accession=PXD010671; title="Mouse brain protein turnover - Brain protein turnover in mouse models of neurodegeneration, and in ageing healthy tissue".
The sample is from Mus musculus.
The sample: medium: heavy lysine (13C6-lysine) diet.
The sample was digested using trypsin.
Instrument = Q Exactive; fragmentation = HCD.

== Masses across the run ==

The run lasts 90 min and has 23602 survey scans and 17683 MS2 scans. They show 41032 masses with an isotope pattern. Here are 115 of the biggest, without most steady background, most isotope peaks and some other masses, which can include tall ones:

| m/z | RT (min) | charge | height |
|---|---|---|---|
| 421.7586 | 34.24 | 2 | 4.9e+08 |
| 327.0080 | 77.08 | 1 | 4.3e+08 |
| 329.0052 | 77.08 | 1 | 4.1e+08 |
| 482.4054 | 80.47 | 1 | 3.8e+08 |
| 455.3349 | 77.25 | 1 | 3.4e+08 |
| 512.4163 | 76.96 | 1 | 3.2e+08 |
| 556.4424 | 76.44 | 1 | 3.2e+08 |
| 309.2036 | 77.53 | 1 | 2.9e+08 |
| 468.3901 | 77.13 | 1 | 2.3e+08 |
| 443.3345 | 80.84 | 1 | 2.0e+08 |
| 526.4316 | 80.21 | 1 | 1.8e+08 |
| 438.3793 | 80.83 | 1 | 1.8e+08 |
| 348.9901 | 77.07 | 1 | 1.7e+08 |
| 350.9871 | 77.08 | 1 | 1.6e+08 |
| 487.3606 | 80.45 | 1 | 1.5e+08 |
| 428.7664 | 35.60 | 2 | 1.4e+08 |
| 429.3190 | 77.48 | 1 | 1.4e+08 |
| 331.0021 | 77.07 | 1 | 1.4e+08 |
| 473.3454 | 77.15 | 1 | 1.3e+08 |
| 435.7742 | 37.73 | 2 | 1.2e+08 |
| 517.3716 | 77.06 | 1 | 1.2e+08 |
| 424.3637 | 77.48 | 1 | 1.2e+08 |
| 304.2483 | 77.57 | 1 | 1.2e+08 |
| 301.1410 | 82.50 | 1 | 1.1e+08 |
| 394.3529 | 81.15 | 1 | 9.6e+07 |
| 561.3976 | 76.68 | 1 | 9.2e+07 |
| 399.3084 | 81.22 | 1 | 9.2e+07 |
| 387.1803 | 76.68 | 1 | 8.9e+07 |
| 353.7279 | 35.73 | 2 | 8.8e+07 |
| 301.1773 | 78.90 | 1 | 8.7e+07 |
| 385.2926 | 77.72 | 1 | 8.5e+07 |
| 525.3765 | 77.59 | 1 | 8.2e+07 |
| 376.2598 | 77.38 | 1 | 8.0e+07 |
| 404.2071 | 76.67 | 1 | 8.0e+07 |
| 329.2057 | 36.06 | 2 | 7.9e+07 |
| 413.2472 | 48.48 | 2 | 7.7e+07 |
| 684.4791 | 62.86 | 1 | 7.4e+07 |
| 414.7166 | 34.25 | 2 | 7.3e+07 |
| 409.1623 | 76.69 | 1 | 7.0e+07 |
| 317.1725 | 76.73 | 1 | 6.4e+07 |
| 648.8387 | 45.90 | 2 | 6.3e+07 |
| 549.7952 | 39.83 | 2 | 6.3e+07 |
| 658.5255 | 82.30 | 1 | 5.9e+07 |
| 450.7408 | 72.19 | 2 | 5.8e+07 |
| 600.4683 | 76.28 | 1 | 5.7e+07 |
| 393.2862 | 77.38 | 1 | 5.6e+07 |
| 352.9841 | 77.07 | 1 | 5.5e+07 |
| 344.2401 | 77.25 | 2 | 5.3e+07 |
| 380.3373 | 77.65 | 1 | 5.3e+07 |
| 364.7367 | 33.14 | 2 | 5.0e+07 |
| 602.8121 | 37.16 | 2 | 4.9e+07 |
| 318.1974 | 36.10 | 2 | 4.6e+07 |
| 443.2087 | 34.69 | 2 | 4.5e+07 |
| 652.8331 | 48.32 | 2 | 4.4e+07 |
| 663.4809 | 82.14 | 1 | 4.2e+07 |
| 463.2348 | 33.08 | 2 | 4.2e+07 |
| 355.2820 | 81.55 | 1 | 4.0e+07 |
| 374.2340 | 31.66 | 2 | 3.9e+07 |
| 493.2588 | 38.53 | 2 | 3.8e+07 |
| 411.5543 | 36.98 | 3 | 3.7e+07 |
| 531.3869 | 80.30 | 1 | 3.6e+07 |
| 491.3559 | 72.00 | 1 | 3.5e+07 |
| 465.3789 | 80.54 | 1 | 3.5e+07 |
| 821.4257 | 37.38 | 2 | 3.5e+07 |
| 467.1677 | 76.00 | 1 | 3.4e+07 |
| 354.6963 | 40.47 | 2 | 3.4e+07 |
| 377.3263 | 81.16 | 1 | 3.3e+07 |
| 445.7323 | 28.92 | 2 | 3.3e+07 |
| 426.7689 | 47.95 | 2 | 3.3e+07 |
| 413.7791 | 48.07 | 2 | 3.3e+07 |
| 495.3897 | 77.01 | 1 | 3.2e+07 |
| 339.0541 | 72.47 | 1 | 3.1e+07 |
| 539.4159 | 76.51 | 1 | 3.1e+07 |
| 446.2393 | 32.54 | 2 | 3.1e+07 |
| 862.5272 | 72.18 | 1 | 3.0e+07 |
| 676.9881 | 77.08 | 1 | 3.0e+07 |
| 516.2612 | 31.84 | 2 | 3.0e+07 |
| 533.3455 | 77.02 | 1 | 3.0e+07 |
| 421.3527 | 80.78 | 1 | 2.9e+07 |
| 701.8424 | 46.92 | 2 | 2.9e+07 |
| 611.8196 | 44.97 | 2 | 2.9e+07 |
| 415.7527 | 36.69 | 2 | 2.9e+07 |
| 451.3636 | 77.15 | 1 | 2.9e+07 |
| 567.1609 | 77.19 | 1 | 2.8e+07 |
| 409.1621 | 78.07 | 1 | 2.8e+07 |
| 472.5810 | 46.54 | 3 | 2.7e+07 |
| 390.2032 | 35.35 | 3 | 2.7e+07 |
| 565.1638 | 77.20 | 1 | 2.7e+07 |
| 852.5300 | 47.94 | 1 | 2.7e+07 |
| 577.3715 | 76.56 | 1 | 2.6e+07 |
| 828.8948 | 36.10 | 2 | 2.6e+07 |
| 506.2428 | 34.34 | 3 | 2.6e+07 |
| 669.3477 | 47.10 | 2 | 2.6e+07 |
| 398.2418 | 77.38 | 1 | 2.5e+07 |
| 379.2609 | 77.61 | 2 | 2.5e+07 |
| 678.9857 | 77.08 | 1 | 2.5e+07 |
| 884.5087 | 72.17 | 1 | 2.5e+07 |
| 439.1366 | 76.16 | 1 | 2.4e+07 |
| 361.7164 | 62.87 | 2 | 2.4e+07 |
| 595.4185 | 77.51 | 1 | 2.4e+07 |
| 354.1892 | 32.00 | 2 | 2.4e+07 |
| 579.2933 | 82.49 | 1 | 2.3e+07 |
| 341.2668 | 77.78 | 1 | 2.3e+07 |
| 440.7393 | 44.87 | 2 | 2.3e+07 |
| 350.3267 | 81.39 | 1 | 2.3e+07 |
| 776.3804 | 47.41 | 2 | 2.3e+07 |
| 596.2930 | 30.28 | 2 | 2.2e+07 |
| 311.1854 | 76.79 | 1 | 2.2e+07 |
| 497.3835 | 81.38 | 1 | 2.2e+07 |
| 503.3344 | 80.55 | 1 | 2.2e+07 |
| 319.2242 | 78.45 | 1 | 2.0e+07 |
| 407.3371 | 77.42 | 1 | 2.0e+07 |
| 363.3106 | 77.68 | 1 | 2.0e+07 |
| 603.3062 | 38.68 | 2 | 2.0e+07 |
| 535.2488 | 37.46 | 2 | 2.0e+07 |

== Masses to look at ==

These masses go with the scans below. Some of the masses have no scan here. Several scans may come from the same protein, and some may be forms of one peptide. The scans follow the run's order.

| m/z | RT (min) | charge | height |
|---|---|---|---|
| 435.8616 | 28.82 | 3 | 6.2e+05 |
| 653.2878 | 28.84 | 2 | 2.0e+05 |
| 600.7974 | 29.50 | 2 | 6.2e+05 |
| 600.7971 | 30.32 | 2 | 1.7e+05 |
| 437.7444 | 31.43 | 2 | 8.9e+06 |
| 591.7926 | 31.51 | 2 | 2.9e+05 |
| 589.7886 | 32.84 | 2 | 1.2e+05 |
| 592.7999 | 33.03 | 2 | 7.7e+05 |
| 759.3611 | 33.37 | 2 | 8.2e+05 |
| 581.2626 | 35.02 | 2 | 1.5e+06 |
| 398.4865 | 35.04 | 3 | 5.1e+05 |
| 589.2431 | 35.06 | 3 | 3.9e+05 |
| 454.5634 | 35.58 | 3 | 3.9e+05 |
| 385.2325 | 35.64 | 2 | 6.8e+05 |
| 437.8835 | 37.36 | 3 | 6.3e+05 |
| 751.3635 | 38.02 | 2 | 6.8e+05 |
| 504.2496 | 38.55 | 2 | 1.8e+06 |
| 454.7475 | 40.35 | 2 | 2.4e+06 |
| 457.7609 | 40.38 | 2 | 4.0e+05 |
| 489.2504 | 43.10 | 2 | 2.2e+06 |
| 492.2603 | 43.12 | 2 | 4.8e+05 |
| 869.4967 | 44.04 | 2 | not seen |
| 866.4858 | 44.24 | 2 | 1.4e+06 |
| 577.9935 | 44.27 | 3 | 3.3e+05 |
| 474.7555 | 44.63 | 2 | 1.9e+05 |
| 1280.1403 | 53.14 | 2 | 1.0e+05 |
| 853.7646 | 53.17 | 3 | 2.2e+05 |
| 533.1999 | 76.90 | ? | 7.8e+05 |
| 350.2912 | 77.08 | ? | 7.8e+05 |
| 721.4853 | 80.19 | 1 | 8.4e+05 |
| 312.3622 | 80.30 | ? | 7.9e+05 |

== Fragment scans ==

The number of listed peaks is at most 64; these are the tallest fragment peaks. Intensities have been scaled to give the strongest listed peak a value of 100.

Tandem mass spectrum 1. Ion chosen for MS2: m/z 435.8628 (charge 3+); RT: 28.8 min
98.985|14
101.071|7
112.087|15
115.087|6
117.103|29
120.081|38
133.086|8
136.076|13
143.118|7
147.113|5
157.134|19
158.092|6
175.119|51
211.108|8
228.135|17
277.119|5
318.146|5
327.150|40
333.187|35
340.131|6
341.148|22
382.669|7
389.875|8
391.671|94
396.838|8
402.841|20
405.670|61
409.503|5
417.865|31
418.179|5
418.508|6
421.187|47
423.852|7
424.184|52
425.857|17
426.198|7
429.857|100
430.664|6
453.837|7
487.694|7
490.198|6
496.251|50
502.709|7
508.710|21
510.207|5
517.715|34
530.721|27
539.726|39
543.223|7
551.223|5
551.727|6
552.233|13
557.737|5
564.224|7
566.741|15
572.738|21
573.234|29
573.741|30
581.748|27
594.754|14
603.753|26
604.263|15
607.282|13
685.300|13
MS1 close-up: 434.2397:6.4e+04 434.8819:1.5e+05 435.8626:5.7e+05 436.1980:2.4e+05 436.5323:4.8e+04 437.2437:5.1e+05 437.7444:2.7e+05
Call: VQVTSQEYSAR and a calcium ion in place of two protons (+37.947 Da), position not fixed by the fragments, 90%
Ion assignments: immonium Q 101.071; immonium R-NH3 112.087; immonium Y 136.076; y1-NH3 158.092; y1 175.119; b2-NH3 211.108; b2 228.135; y3 333.187; y10(3+) 402.841; precursor-H2O(3+) 429.857; y7-H2O(2+) 430.664; y8(2+) 490.198; y4 496.251; y9-H2O(2+) 530.721; y9(2+) 539.726; y10-H2O(2+) 594.754; y10(2+) 603.753

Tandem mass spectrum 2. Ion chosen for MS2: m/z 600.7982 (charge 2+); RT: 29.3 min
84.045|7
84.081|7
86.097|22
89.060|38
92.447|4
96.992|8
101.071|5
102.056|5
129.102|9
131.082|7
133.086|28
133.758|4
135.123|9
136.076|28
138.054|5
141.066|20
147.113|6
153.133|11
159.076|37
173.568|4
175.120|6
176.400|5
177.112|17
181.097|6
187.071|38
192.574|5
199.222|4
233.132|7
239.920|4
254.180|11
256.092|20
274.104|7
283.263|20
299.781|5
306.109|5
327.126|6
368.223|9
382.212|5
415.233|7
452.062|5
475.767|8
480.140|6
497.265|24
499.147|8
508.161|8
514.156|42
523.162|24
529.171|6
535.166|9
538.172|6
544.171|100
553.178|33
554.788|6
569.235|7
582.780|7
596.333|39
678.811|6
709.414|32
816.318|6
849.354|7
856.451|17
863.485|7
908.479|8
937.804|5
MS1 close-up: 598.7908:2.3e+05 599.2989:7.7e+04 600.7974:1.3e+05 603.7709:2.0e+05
Call: GESAM[+15.9949]LVENTK[+6.0201], 99%
Ion assignments: immonium E-H2O 84.045; immonium L/I 86.097; immonium E 102.056; y1-H2O 135.123; y1 153.133; a2 159.076; b2 187.071; y2 254.180; b3-H2O 256.092; b3 274.104; int(SAM[+15.9949]) 306.109; b4-H2O 327.126; y3 368.223; y4 497.265; y5 596.333; y6 709.414; y7 856.451; y8-CH4SO 863.485

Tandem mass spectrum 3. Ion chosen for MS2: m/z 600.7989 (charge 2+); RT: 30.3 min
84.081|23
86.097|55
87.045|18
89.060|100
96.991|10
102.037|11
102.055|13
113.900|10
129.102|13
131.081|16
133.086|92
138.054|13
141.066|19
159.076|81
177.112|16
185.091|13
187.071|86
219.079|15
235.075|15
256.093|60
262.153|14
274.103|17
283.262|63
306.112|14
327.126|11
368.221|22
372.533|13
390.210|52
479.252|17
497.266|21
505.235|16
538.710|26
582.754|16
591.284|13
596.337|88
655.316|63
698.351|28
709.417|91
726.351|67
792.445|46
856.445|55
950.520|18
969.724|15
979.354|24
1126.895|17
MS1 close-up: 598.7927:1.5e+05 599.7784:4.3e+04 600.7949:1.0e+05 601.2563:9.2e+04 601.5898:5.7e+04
Same precursor as scan 2. The peaks in common include scan 2's b2, b3, y3, y4, y5, y6 and y7.
Call: GESAM[+15.9949]LVENTK[+6.0201], 99%
Ion assignments: immonium L/I 86.097; immonium E 102.055; a2 159.076; b2 187.071; int(AM[+15.9949]) 219.079; b3-H2O 256.093; b3 274.103; int(SAM[+15.9949]) 306.112; b4-H2O 327.126; y3 368.221; y4-H2O 479.252; y4 497.266; y5 596.337; y6 709.417; y7 856.445; y9-CH4SO 950.520

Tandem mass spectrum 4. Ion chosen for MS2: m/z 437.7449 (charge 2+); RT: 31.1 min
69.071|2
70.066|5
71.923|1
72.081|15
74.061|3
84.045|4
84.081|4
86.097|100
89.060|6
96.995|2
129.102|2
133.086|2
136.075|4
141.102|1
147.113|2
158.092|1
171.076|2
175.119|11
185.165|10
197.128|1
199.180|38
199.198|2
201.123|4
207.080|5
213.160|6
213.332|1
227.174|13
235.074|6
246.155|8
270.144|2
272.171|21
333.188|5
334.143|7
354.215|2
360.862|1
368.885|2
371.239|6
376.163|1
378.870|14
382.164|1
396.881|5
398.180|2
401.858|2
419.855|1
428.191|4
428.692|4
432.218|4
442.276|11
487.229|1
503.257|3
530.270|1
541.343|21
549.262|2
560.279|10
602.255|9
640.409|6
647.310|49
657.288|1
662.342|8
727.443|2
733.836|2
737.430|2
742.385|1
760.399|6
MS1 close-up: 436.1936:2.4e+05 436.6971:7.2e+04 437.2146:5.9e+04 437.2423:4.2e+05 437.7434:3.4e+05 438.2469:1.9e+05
Call: M[+15.9949]SVVAPVR, 99%
Ion assignments: immonium P 70.066; immonium V 72.081; y1-NH3 158.092; b2-CH4SO 171.076; y1 175.119; a2 207.080; b2 235.074; b3-CH4SO 270.144; b3 334.143; y3-NH3 354.215; y3 371.239; y4 442.276; y5 541.343; y6 640.409; y7 727.443
Probable co-eluting peptide: ILSGAGEAR, 2+, precursor 437.24. Ions: b2 227.174; y2 246.155; y4 432.218; y5 503.257; y6 560.279; y7 647.310

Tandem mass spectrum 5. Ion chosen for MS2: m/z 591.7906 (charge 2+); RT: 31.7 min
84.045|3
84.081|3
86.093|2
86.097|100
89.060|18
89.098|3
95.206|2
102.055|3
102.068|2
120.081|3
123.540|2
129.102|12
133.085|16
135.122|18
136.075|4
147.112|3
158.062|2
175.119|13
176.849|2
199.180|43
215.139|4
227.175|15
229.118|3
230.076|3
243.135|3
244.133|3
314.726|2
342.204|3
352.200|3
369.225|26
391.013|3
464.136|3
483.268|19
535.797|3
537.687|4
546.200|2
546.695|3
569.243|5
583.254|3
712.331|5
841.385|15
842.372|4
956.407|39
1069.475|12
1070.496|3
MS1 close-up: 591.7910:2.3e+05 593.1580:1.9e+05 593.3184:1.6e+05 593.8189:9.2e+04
Call: ILDENDNPPR, 99%
Ion assignments: immonium E-H2O 84.045; immonium L/I 86.097; immonium E 102.055; y1 175.119; a2 199.180; b2 227.175; int(LD) 229.118; int(ND) 230.076; b3 342.204; y3-NH3 352.200; y3 369.225; y4 483.268; y6 712.331; y7 841.385; y8 956.407; y9 1069.475

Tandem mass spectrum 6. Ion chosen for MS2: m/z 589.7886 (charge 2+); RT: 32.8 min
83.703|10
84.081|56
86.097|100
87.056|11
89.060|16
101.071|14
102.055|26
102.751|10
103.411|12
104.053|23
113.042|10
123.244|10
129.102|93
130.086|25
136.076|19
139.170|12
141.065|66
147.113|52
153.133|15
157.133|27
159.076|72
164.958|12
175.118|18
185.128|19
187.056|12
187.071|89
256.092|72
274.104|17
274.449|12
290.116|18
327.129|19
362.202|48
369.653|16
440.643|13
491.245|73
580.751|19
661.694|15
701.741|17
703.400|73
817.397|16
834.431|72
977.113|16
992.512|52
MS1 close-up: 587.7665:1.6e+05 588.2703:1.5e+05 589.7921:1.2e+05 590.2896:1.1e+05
Compared with scan 2, this peptide measures about 22.02 Da lighter. Recurring here: that scan's b2 and b3. Moved by the same mass: scan 2's y7 to 834.431.
Call: GESAMLVENTK, 99%
Ion assignments: immonium K-NH3 84.081; immonium L/I 86.097; immonium N 87.056; immonium E 102.055; immonium M 104.053; y1-H2O 129.102; y1-NH3 130.086; y1 147.113; a2 159.076; b2 187.071; b3-H2O 256.092; b3 274.104; int(SAM) 290.116; b4-H2O 327.129; y3 362.202; y4 491.245; y6 703.400; y7-NH3 817.397; y7 834.431; y9 992.512

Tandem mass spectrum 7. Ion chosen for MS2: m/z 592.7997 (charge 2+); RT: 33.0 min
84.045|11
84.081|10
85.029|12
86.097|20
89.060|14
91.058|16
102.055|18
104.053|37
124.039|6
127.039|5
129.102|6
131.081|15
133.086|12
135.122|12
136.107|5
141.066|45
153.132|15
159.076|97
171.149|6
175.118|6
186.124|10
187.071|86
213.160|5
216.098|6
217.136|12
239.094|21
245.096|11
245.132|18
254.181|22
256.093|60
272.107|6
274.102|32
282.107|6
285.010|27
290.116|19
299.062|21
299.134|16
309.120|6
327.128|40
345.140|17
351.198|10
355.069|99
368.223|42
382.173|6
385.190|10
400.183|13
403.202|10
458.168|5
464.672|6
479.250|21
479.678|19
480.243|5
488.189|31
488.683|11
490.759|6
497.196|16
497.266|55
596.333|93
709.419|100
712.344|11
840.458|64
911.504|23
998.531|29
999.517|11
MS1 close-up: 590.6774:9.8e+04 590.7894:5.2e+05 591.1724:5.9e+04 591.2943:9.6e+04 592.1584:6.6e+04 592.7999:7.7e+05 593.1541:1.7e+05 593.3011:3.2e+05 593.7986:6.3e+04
Against scan 6, the neutral mass is about 6.02 Da heavier. The peaks in common include that scan's b2 and b3. Shifted by that mass: that scan's y1 to 153.132, y3 to 368.223, y4 to 497.266, y6 to 709.419, y7 to 840.458.
Call: GESAMLVENTK[+6.0201], 99%
Ion assignments: immonium E-H2O 84.045; immonium L/I 86.097; immonium E 102.055; immonium M 104.053; y1-H2O 135.122; y1-NH3 136.107; y1 153.132; a2 159.076; b2 187.071; int(LV) 213.160; int(NT) 216.098; int(ML-CO) 217.136; int(ML) 245.132; y2 254.181; b3-H2O 256.093; int(SAM-H2O) 272.107; b3 274.102; int(SAM) 290.116; b4-H2O 327.128; b4 345.140; y3-NH3 351.198; y3 368.223; int(SAML) 403.202; b5-H2O 458.168; y4-H2O 479.250; y4-NH3 480.243; y9-H2O(2+) 490.759; y4 497.266; y5 596.333; y6 709.419; y7 840.458; y8 911.504; y9 998.531

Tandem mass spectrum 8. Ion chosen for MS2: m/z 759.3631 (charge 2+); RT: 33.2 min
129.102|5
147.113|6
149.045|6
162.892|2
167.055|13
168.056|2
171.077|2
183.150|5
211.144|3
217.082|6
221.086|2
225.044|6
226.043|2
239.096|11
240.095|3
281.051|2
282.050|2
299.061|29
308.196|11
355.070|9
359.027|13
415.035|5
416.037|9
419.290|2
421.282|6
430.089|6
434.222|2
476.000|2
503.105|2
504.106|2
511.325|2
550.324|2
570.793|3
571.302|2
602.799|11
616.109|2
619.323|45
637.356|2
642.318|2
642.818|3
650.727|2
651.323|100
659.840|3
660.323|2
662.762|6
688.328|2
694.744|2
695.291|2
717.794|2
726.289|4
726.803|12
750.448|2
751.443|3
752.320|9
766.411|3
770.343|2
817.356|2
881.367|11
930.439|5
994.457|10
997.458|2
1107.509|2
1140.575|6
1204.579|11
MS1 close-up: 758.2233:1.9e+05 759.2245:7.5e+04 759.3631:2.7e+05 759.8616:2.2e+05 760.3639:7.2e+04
Call: TDPPIIEGNM[+15.9949]ESAK, 99%
Ion assignments: y1-H2O 129.102; y1 147.113; b2 217.082; int(PPI) 308.196; int(PPII) 421.282; y4 434.222; int(PPIIE) 550.324; y11(2+) 602.799; y12-CH4SO(2+) 619.323; b6 637.356; y12-H2O(2+) 642.318; y12-NH3(2+) 642.818; y12(2+) 651.323; y7-CH4SO 688.328; y6 695.291; y7 752.320; b7 766.411; y8 881.367; y9 994.457; y11 1204.579

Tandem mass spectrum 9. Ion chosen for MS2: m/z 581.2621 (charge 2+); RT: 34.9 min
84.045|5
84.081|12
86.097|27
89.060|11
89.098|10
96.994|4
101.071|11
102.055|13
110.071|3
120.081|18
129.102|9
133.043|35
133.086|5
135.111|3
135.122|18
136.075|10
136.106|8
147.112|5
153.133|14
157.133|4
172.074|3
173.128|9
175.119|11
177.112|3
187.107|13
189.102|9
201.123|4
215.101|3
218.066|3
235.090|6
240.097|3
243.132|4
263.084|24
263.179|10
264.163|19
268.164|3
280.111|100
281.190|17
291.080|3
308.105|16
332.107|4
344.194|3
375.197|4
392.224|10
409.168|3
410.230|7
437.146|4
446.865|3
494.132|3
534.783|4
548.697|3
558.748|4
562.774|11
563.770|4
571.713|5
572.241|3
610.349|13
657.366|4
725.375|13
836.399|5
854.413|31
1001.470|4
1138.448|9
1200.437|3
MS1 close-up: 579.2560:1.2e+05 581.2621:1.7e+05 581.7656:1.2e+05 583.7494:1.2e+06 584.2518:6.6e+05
Call: C[+57.0215]FEDSLEQK[+6.0201], 99%
Ion assignments: immonium E-H2O 84.045; immonium L/I 86.097; immonium Q 101.071; immonium E 102.055; immonium F 120.081; a1 133.043; y1-H2O 135.122; y1-NH3 136.106; y1 153.133; int(SL-CO) 173.128; int(SL) 201.123; int(LE) 243.132; y2-H2O 263.179; y2-NH3 264.163; a2 280.111; y2 281.190; b2 308.105; int(EDS) 332.107; y3-H2O 392.224; y3 410.230; b3 437.146; y5 610.349; y6 725.375; y7-H2O 836.399; y7 854.413; y8 1001.470

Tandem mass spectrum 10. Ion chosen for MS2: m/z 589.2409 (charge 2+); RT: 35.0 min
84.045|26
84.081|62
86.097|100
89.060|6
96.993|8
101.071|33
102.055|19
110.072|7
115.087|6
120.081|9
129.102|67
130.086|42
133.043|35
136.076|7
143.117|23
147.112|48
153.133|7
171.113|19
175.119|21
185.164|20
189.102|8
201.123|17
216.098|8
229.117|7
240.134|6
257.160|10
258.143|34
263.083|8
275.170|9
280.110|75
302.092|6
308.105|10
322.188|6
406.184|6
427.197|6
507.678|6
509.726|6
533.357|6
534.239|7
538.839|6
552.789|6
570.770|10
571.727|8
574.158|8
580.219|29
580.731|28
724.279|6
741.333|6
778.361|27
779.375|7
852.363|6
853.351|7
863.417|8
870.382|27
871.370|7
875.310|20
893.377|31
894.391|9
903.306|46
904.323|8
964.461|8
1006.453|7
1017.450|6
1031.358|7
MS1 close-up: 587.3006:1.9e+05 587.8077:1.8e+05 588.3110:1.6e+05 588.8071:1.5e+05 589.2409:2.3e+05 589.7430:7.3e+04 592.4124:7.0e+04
Relative to scan 9, this peptide measures about 15.96 Da heavier. The peaks in common include that scan's b2. Moved by the same mass: scan 9's y6 to 741.333, y7 to 870.382, y8 to 1017.450.
Call: C[+57.0215]FEDSLEQK plus a sodium ion in place of a proton (+21.982 Da), site not determined, 90%
Ion assignments: immonium E-H2O 84.045; immonium K-NH3 84.081; immonium L/I 86.097; immonium Q 101.071; immonium E 102.055; immonium F 120.081; y1-H2O 129.102; y1-NH3 130.086; a1 133.043; y1 147.112; int(SL) 201.123; y2-H2O 257.160; y2-NH3 258.143; y2 275.170; a2 280.110; b2 308.105; b4 574.158; precursor-NH3(2+) 580.731; y6 741.333; y7-H2O 852.363; y7-NH3 853.351; y7 870.382; b7 903.306; y8 1017.450; b8 1031.358

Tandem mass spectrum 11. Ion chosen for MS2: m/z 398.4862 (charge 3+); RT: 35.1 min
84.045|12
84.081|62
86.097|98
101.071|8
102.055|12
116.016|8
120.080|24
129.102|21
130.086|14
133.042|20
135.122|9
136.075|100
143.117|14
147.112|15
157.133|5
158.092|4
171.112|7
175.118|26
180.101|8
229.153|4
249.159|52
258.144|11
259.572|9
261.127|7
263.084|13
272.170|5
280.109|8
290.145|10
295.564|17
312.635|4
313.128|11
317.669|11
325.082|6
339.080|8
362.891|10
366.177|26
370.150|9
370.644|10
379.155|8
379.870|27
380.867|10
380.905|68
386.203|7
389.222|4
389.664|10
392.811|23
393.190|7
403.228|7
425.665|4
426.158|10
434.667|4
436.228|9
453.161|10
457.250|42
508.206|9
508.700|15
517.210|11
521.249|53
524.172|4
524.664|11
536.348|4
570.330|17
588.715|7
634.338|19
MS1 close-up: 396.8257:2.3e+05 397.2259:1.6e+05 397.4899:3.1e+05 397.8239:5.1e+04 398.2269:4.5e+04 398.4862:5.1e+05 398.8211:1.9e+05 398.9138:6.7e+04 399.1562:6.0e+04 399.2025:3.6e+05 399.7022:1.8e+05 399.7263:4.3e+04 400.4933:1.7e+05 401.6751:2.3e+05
Call: C[+57.0215]FEDSLEQK, carrying a calcium ion in place of two protons (+37.947 Da) at an undetermined site, 40%
Ion assignments: immonium E-H2O 84.045; immonium K-NH3 84.081; immonium L/I 86.097; immonium Q 101.071; immonium E 102.055; immonium F 120.080; y1-H2O 129.102; y1-NH3 130.086; a1 133.042; y1 147.112; y2-NH3 258.144; a2 280.109; y6-H2O(2+) 370.150; y6-NH3(2+) 370.644; y6(2+) 379.155; y3-H2O 386.203; precursor-NH3(3+) 392.811; y7-H2O(2+) 434.667; y8-H2O(2+) 508.206; y8-NH3(2+) 508.700; y8(2+) 517.210

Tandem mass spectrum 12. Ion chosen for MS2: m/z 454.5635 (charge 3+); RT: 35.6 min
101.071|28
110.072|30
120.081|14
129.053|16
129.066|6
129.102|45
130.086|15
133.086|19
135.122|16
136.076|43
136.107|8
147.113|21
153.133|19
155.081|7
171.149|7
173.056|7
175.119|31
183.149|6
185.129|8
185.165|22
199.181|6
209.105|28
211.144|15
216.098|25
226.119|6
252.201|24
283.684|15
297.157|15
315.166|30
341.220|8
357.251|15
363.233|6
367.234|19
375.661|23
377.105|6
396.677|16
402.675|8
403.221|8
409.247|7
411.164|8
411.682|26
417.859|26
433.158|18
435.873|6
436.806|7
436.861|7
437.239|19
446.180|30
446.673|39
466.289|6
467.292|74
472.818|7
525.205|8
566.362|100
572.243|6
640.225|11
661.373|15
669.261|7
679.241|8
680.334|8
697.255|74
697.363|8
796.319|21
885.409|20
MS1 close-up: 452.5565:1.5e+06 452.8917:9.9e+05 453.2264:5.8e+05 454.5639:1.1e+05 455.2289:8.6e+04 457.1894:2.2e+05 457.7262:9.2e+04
Call: AHSDGGDGVVSQVK[+6.0201], 99%
Ion assignments: immonium Q 101.071; immonium H 110.072; y1-H2O 135.122; y1-NH3 136.107; y1 153.133; b2 209.105; y2 252.201; y5(2+) 283.684; int(VSQ-H2O) 297.157; int(VSQ) 315.166; y3-NH3 363.233; b4 411.164; y4 467.292; b6 525.205; y5 566.362; b7 640.225; a8 669.261; b8-H2O 679.241; b8 697.255; b9 796.319

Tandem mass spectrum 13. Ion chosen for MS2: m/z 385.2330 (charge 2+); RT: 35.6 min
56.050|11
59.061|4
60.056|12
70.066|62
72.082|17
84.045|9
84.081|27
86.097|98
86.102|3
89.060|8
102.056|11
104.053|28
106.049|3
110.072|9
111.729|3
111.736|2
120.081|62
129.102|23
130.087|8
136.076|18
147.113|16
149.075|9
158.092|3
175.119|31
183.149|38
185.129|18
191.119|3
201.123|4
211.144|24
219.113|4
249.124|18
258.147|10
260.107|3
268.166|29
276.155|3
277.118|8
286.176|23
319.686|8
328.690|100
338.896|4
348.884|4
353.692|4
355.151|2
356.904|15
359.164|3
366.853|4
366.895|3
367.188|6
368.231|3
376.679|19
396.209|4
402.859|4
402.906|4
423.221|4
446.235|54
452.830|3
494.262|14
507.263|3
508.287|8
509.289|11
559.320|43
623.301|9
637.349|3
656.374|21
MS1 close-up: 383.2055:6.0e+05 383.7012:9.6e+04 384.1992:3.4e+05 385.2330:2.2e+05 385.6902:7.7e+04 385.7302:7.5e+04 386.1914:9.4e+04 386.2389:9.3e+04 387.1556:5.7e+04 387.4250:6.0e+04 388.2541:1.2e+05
Call: LPLSSPR, 50%
Ion assignments: immonium P 70.066; immonium L/I 86.097; y1-NH3 158.092; y1 175.119; a2 183.149; int(LS) 201.123; b2 211.144; y6-H2O(2+) 319.686; y6(2+) 328.690; y4 446.235; y5 559.320; y6 656.374

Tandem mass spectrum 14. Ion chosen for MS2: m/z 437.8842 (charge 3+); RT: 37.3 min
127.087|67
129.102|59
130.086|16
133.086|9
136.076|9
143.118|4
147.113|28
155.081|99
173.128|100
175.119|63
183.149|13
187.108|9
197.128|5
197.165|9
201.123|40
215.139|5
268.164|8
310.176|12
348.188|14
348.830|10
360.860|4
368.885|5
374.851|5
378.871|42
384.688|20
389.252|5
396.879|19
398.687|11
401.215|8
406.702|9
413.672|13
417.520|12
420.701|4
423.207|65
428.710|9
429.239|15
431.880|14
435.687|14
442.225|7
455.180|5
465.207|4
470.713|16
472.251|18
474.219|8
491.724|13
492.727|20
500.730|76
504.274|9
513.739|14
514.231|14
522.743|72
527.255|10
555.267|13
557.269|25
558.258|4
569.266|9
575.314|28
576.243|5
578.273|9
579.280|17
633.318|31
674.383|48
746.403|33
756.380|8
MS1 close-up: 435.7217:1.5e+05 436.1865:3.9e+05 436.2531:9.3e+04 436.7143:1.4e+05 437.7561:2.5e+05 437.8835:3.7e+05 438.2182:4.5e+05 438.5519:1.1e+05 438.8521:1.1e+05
Call: not identified

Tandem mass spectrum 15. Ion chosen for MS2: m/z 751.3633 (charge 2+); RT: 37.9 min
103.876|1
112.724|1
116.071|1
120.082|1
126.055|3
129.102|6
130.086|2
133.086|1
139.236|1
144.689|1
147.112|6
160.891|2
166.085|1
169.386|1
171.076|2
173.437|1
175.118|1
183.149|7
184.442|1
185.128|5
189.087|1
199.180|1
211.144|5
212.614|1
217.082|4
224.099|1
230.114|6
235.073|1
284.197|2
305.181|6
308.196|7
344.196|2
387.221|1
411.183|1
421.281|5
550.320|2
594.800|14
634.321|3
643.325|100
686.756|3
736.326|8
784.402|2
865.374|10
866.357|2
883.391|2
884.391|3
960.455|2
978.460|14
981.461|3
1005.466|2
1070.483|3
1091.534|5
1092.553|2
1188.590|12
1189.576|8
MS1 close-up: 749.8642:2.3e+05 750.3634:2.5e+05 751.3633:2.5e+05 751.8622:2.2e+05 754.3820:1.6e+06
Relative to scan 8, this peptide measures about 16.00 Da lighter. Shared peaks include scan 8's b2 and y1. Shifted by that mass, divided by the ion's charge: scan 8's y7 to 736.326, y8 to 865.374, y9 to 978.460, y11 to 1188.590, y11(2+) to 594.800.
Call: TDPPIIEGNMESAK, 99%
Ion assignments: y1-H2O 129.102; y1-NH3 130.086; y1 147.112; int(PI-CO) 183.149; a2 189.087; int(PI) 211.144; b2 217.082; y3 305.181; int(PPI) 308.196; b4 411.183; int(PPII) 421.281; int(PPIIE) 550.320; y11(2+) 594.800; y12-H2O(2+) 634.321; y12(2+) 643.325; y7 736.326; y8 865.374; y9-H2O 960.455; y9 978.460; y10 1091.534; y11 1188.590

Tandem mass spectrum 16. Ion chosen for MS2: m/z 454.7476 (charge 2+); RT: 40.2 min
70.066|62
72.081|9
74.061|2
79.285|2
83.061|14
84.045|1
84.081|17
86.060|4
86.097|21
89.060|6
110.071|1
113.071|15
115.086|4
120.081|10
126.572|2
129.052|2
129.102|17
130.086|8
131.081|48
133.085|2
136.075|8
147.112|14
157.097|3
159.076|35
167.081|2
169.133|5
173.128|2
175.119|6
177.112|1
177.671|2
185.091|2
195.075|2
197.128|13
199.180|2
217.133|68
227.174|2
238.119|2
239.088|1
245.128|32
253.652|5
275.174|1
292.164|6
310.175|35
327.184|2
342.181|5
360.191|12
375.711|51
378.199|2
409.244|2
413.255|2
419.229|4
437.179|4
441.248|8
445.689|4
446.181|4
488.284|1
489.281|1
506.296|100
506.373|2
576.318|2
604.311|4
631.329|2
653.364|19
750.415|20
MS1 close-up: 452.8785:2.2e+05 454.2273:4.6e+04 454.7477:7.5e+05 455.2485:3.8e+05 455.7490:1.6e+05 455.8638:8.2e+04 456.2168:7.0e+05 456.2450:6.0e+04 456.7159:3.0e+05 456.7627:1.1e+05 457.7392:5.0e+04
Call: ASPFPVYK, 99%
Ion assignments: immonium P 70.066; immonium V 72.081; immonium K-NH3 84.081; immonium F 120.081; y1-H2O 129.102; y1-NH3 130.086; a2 131.081; immonium Y 136.075; y1 147.112; int(SP-CO) 157.097; b2 159.076; int(SP-H2O) 167.081; int(PV-CO) 169.133; int(SP) 185.091; int(PV) 197.128; int(PF-CO) 217.133; b3-H2O 238.119; int(PF) 245.128; y4(2+) 253.652; y2-H2O 292.164; y2 310.175; y5(2+) 327.184; int(PFP) 342.181; int(PVY) 360.191; y6(2+) 375.711; y3 409.244; y7(2+) 419.229; int(PFPV) 441.248; y4-H2O 488.284; y4 506.296; int(PFPVY) 604.311; y5 653.364; y6 750.415

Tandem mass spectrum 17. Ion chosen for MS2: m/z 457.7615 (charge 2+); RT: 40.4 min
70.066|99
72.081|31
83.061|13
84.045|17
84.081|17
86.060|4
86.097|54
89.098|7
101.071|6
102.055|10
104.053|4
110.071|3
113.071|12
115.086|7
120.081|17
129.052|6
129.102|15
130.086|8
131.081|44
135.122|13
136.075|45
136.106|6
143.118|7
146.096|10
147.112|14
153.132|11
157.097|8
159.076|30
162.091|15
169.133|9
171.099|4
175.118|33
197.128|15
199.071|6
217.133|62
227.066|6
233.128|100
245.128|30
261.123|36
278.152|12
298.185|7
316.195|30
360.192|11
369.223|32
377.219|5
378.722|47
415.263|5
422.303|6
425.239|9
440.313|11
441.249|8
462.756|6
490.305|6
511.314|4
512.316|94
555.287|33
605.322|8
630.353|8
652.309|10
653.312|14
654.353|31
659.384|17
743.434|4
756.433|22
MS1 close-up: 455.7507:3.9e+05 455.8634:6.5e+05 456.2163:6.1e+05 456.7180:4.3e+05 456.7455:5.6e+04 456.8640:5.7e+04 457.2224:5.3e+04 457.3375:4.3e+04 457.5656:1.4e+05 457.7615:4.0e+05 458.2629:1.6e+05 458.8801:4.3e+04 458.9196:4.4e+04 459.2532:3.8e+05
Relative to scan 16, the neutral mass is about 6.03 Da heavier. The peaks in common include that scan's b2. Shifted by that mass: scan 16's y2 to 316.195, y3 to 415.263, y4 to 512.316, y5 to 659.384, y6 to 756.433.
Call: ASPFPVYK[+6.0201], 99%
Ion assignments: immonium P 70.066; immonium V 72.081; immonium F 120.081; a2 131.081; y1-H2O 135.122; immonium Y 136.075; y1-NH3 136.106; y1 153.132; b2 159.076; y2-H2O 298.185; y2 316.195; int(PVY) 360.192; y6(2+) 378.722; y3 415.263; int(PFPV) 441.249; y4 512.316; y5 659.384; y6 756.433

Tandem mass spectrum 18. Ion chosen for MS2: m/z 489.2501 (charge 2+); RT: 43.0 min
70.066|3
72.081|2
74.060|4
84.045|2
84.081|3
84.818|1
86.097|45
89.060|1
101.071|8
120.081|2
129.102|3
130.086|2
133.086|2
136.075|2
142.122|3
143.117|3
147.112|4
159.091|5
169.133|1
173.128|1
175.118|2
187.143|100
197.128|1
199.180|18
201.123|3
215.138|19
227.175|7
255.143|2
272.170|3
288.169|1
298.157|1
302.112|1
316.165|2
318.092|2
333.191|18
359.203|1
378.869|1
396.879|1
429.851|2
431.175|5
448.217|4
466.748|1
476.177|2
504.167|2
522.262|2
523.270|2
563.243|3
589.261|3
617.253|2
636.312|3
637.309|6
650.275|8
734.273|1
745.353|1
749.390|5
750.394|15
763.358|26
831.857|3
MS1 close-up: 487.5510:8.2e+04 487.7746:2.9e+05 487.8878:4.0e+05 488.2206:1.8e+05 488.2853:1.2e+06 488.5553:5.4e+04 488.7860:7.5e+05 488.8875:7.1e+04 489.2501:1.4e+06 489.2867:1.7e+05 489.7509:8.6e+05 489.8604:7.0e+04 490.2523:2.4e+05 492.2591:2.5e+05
Call: TILSDDWK, 99%
Ion assignments: a1 74.060; immonium K-NH3 84.081; immonium L/I 86.097; y1-H2O 129.102; y1-NH3 130.086; y1 147.112; immonium W 159.091; int(LS-CO) 173.128; a2 187.143; b2-H2O 197.128; int(LS) 201.123; b2 215.138; int(DW) 302.112; y2-NH3 316.165; int(SDD) 318.092; y2 333.191; int(LSDD) 431.175; y3 448.217; int(SDDW) 504.167; y4 563.243; y5 650.275; y6-H2O 745.353; y6 763.358
Probable co-eluting peptide: LILNYSPR, 2+, precursor 488.28. Ions: y1 175.118; b2 227.175; y2 272.170; y3 359.203; y4 522.262; y5 636.312; y6 749.390

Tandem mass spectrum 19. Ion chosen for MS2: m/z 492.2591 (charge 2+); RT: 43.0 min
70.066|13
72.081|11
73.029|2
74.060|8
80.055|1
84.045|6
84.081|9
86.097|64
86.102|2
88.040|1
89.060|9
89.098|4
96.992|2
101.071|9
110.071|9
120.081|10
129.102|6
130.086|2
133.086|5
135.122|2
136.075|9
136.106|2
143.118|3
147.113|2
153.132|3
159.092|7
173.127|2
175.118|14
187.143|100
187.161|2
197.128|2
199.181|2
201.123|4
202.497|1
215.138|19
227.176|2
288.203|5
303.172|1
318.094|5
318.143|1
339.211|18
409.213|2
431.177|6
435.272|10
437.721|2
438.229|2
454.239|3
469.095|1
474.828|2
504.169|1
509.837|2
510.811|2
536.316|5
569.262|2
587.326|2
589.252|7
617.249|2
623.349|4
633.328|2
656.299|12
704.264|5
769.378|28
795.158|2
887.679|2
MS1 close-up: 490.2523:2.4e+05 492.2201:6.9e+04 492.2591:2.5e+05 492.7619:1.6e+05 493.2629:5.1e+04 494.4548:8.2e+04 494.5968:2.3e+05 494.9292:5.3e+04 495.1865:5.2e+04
Compared with scan 18, this peptide measures about 6.02 Da heavier. Recurring here: scan 18's b2. Shifted by that mass: scan 18's y1 to 153.132, y2 to 339.211, y3 to 454.239, y4 to 569.262, y5 to 656.299.
Call: TILSDDWK[+6.0201], 99%
Ion assignments: a1 74.060; immonium L/I 86.097; immonium D 88.040; y1-H2O 135.122; y1-NH3 136.106; y1 153.132; immonium W 159.092; int(LS-CO) 173.127; a2 187.143; b2-H2O 197.128; int(IL-CO) 199.181; int(LS) 201.123; b2 215.138; int(IL) 227.176; int(SDD) 318.094; y2 339.211; int(LSDD) 431.177; y3 454.239; int(SDDW) 504.169; y4 569.262; y5 656.299; y6 769.378

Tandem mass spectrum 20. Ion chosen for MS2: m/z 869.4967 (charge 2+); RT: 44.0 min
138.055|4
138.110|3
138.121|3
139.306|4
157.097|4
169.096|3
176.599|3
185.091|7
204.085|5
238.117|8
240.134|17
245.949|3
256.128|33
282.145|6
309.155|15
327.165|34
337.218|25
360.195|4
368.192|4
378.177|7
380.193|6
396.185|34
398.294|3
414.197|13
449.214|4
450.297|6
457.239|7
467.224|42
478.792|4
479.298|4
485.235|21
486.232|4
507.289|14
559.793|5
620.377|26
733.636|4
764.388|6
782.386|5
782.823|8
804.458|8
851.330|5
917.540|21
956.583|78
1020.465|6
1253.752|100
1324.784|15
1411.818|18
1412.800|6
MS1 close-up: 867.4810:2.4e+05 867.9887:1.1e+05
Call: SPAASAPSLPPAAAVLPSK[+6.0201], 90%
Ion assignments: a2 157.097; int(PA) 169.096; b2 185.091; b3-H2O 238.117; int(PAA) 240.134; b3 256.128; b4-H2O 309.155; b4 327.165; y3 337.218; b5-H2O 396.185; b5 414.197; y4 450.297; a6 457.239; b6-H2O 467.224; y10(2+) 478.792; y10(2+)+i 479.298; b6 485.235; int(PPAAAV) 507.289; b9-H2O 764.388; y10 956.583; y13 1253.752; y14 1324.784; y15 1411.818

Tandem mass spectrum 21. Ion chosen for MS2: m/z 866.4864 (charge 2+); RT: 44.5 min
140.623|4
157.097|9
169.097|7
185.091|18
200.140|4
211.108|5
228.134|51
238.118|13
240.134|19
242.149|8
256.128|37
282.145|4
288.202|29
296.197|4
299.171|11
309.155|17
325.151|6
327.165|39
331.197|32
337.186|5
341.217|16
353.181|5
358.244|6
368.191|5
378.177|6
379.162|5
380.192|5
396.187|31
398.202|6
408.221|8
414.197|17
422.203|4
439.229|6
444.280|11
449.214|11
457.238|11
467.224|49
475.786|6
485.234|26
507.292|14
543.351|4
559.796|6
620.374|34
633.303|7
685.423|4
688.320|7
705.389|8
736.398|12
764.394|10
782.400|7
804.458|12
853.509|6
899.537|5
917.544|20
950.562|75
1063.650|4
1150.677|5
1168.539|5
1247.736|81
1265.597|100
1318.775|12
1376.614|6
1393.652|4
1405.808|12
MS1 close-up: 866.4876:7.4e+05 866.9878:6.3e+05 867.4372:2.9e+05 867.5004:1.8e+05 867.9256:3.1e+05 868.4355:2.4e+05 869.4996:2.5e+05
Compared with scan 20, this peptide measures about 6.02 Da lighter. The peaks in common include that scan's b2, b3, b4, b5 and b6. Moved by the same mass, divided by the ion's charge: that scan's y3 to 331.197, y4 to 444.280, y10 to 950.562, y10(2+) to 475.786, y13 to 1247.736.
Call: SPAASAPSLPPAAAVLPSK, 99%
Ion assignments: a2 157.097; int(PA) 169.097; b2 185.091; a3 228.134; b3-H2O 238.118; int(PAA) 240.134; int(AAV) 242.149; b3 256.128; a4 299.171; b4-H2O 309.155; b4 327.165; y3 331.197; int(PPAA) 337.186; b5-H2O 396.187; int(PAASA) 398.202; int(PPAAA) 408.221; b5 414.197; y4 444.280; a6 457.238; b6-H2O 467.224; y10(2+) 475.786; b6 485.234; int(PPAAAV) 507.292; y5 543.351; y7 685.423; b9-H2O 764.394; b9 782.400; y9 853.509; y10 950.562; y11 1063.650; y12 1150.677; y13 1247.736; y14 1318.775; y15 1405.808

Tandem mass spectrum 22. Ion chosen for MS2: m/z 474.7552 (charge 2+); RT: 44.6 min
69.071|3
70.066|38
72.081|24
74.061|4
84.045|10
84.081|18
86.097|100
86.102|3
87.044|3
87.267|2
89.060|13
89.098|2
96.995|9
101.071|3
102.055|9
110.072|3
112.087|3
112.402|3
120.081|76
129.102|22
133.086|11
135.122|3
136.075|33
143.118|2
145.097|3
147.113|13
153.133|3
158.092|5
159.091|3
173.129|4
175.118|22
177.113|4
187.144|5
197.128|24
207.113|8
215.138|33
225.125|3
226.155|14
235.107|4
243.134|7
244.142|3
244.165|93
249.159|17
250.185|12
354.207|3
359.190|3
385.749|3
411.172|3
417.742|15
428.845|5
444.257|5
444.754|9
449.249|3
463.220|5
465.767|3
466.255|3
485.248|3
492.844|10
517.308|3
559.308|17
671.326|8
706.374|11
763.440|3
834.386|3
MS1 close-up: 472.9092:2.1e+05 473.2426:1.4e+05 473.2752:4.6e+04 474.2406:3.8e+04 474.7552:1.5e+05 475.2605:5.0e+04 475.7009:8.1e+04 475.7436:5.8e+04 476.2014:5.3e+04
Call: ELFSIDPK, 95%
Ion assignments: immonium P 70.066; immonium E-H2O 84.045; immonium K-NH3 84.081; immonium L/I 86.097; a1 102.055; immonium F 120.081; y1-H2O 129.102; y1 147.113; int(FS-CO) 207.113; a2 215.138; b2-H2O 225.125; y2-H2O 226.155; int(FS) 235.107; b2 243.134; y2 244.165; y3 359.190; int(FSID) 463.220; y5 559.308; y6 706.374

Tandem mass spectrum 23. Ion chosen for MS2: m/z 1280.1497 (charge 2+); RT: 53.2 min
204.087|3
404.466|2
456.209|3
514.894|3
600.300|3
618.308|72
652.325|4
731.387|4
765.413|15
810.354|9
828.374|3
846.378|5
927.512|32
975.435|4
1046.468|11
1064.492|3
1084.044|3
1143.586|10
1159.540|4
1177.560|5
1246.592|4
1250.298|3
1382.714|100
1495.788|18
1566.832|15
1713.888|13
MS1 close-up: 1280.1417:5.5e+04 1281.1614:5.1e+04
Call: GSGSVDETLFALPAASEPVIPSSAEK, 90%
Ion assignments: int(PAASE) 456.209; y6-H2O 600.300; y6 618.308; y7 731.387; b9-H2O 828.374; b9 846.378; y9 927.512; b10-H2O 975.435; b11-H2O 1046.468; b11 1064.492; y11 1143.586; b12 1177.560; y14 1382.714; y15 1495.788; y16 1566.832; y17 1713.888

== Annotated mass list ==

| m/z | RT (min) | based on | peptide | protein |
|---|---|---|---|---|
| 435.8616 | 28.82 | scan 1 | VQVTSQEYSAR and a calcium ion in place of two protons (+37.947 Da), position not fixed by the fragments | Cntn1 |
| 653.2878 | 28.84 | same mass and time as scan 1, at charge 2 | VQVTSQEYSAR, carrying a calcium ion in place of two protons (+37.947 Da) at an undetermined site | Cntn1 |
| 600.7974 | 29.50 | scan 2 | GESAM[+15.9949]LVENTK[+6.0201] | Rtn4 |
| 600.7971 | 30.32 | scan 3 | GESAM[+15.9949]LVENTK[+6.0201] | Rtn4 |
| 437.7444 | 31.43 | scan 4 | M[+15.9949]SVVAPVR | Rtn4 |
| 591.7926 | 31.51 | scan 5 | ILDENDNPPR | Pcdh17 |
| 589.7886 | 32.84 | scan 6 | GESAMLVENTK | Rtn4 |
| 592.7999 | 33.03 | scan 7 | GESAMLVENTK[+6.0201] | Rtn4 |
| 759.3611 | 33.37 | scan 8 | TDPPIIEGNM[+15.9949]ESAK | Cntn1 |
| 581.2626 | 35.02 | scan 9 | C[+57.0215]FEDSLEQK[+6.0201] | Rtn4 |
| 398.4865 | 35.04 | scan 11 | C[+57.0215]FEDSLEQK with a calcium ion in place of two protons (+37.947 Da) (unlocalised) (only a guess) | Rtn4, if the peptide is right |
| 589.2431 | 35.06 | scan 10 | C[+57.0215]FEDSLEQK plus a sodium ion in place of a proton (+21.982 Da), site not determined | Rtn4 |
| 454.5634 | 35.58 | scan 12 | AHSDGGDGVVSQVK[+6.0201] | Cntn1 |
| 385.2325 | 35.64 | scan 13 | LPLSSPR (only a guess) | Pcdh17, if the peptide is right |
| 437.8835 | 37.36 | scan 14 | unknown | - |
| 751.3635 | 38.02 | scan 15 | TDPPIIEGNMESAK | Cntn1 |
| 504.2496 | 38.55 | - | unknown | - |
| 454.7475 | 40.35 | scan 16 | ASPFPVYK | Cntn1 |
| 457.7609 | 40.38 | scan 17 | ASPFPVYK[+6.0201] | Cntn1 |
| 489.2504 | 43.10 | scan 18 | TILSDDWK | Cntn1 |
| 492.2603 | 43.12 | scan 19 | TILSDDWK[+6.0201] | Cntn1 |
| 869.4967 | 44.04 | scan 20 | SPAASAPSLPPAAAVLPSK[+6.0201] | Rtn4 |
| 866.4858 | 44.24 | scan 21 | SPAASAPSLPPAAAVLPSK | Rtn4 |
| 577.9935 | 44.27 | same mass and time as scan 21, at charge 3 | SPAASAPSLPPAAAVLPSK | Rtn4 |
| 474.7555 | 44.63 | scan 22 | ELFSIDPK | Pcdh17 |
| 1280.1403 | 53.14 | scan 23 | GSGSVDETLFALPAASEPVIPSSAEK | Rtn4 |
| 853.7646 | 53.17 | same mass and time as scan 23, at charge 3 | GSGSVDETLFALPAASEPVIPSSAEK | Rtn4 |
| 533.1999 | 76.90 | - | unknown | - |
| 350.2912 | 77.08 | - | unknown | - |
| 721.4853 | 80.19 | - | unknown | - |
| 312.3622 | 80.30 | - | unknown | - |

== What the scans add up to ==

- Scans 1, 8, 12, 15, 16, 17, 18 and 19: 5 peptides of Contactin-1 (Cntn1, P12960). These scans cover residues 69-76, 645-652, 656-669, 859-869 and 980-993 of its 1020 residues.
- Scans 2, 3, 4, 6, 7, 9, 10, 20, 21 and 23: 5 peptides of Reticulon-4 (Rtn4, Q99P72). These scans cover residues 109-127, 164-189, 294-304, 357-364 and 404-412 of its 1162 residues. Scan 11 may belong here too.
- Scans 5 and 22: 2 peptides of Protocadherin 17 (Pcdh17, Q5HZI5). These scans cover residues 293-300 and 460-469 of its 1157 residues. Scan 13 may belong here too.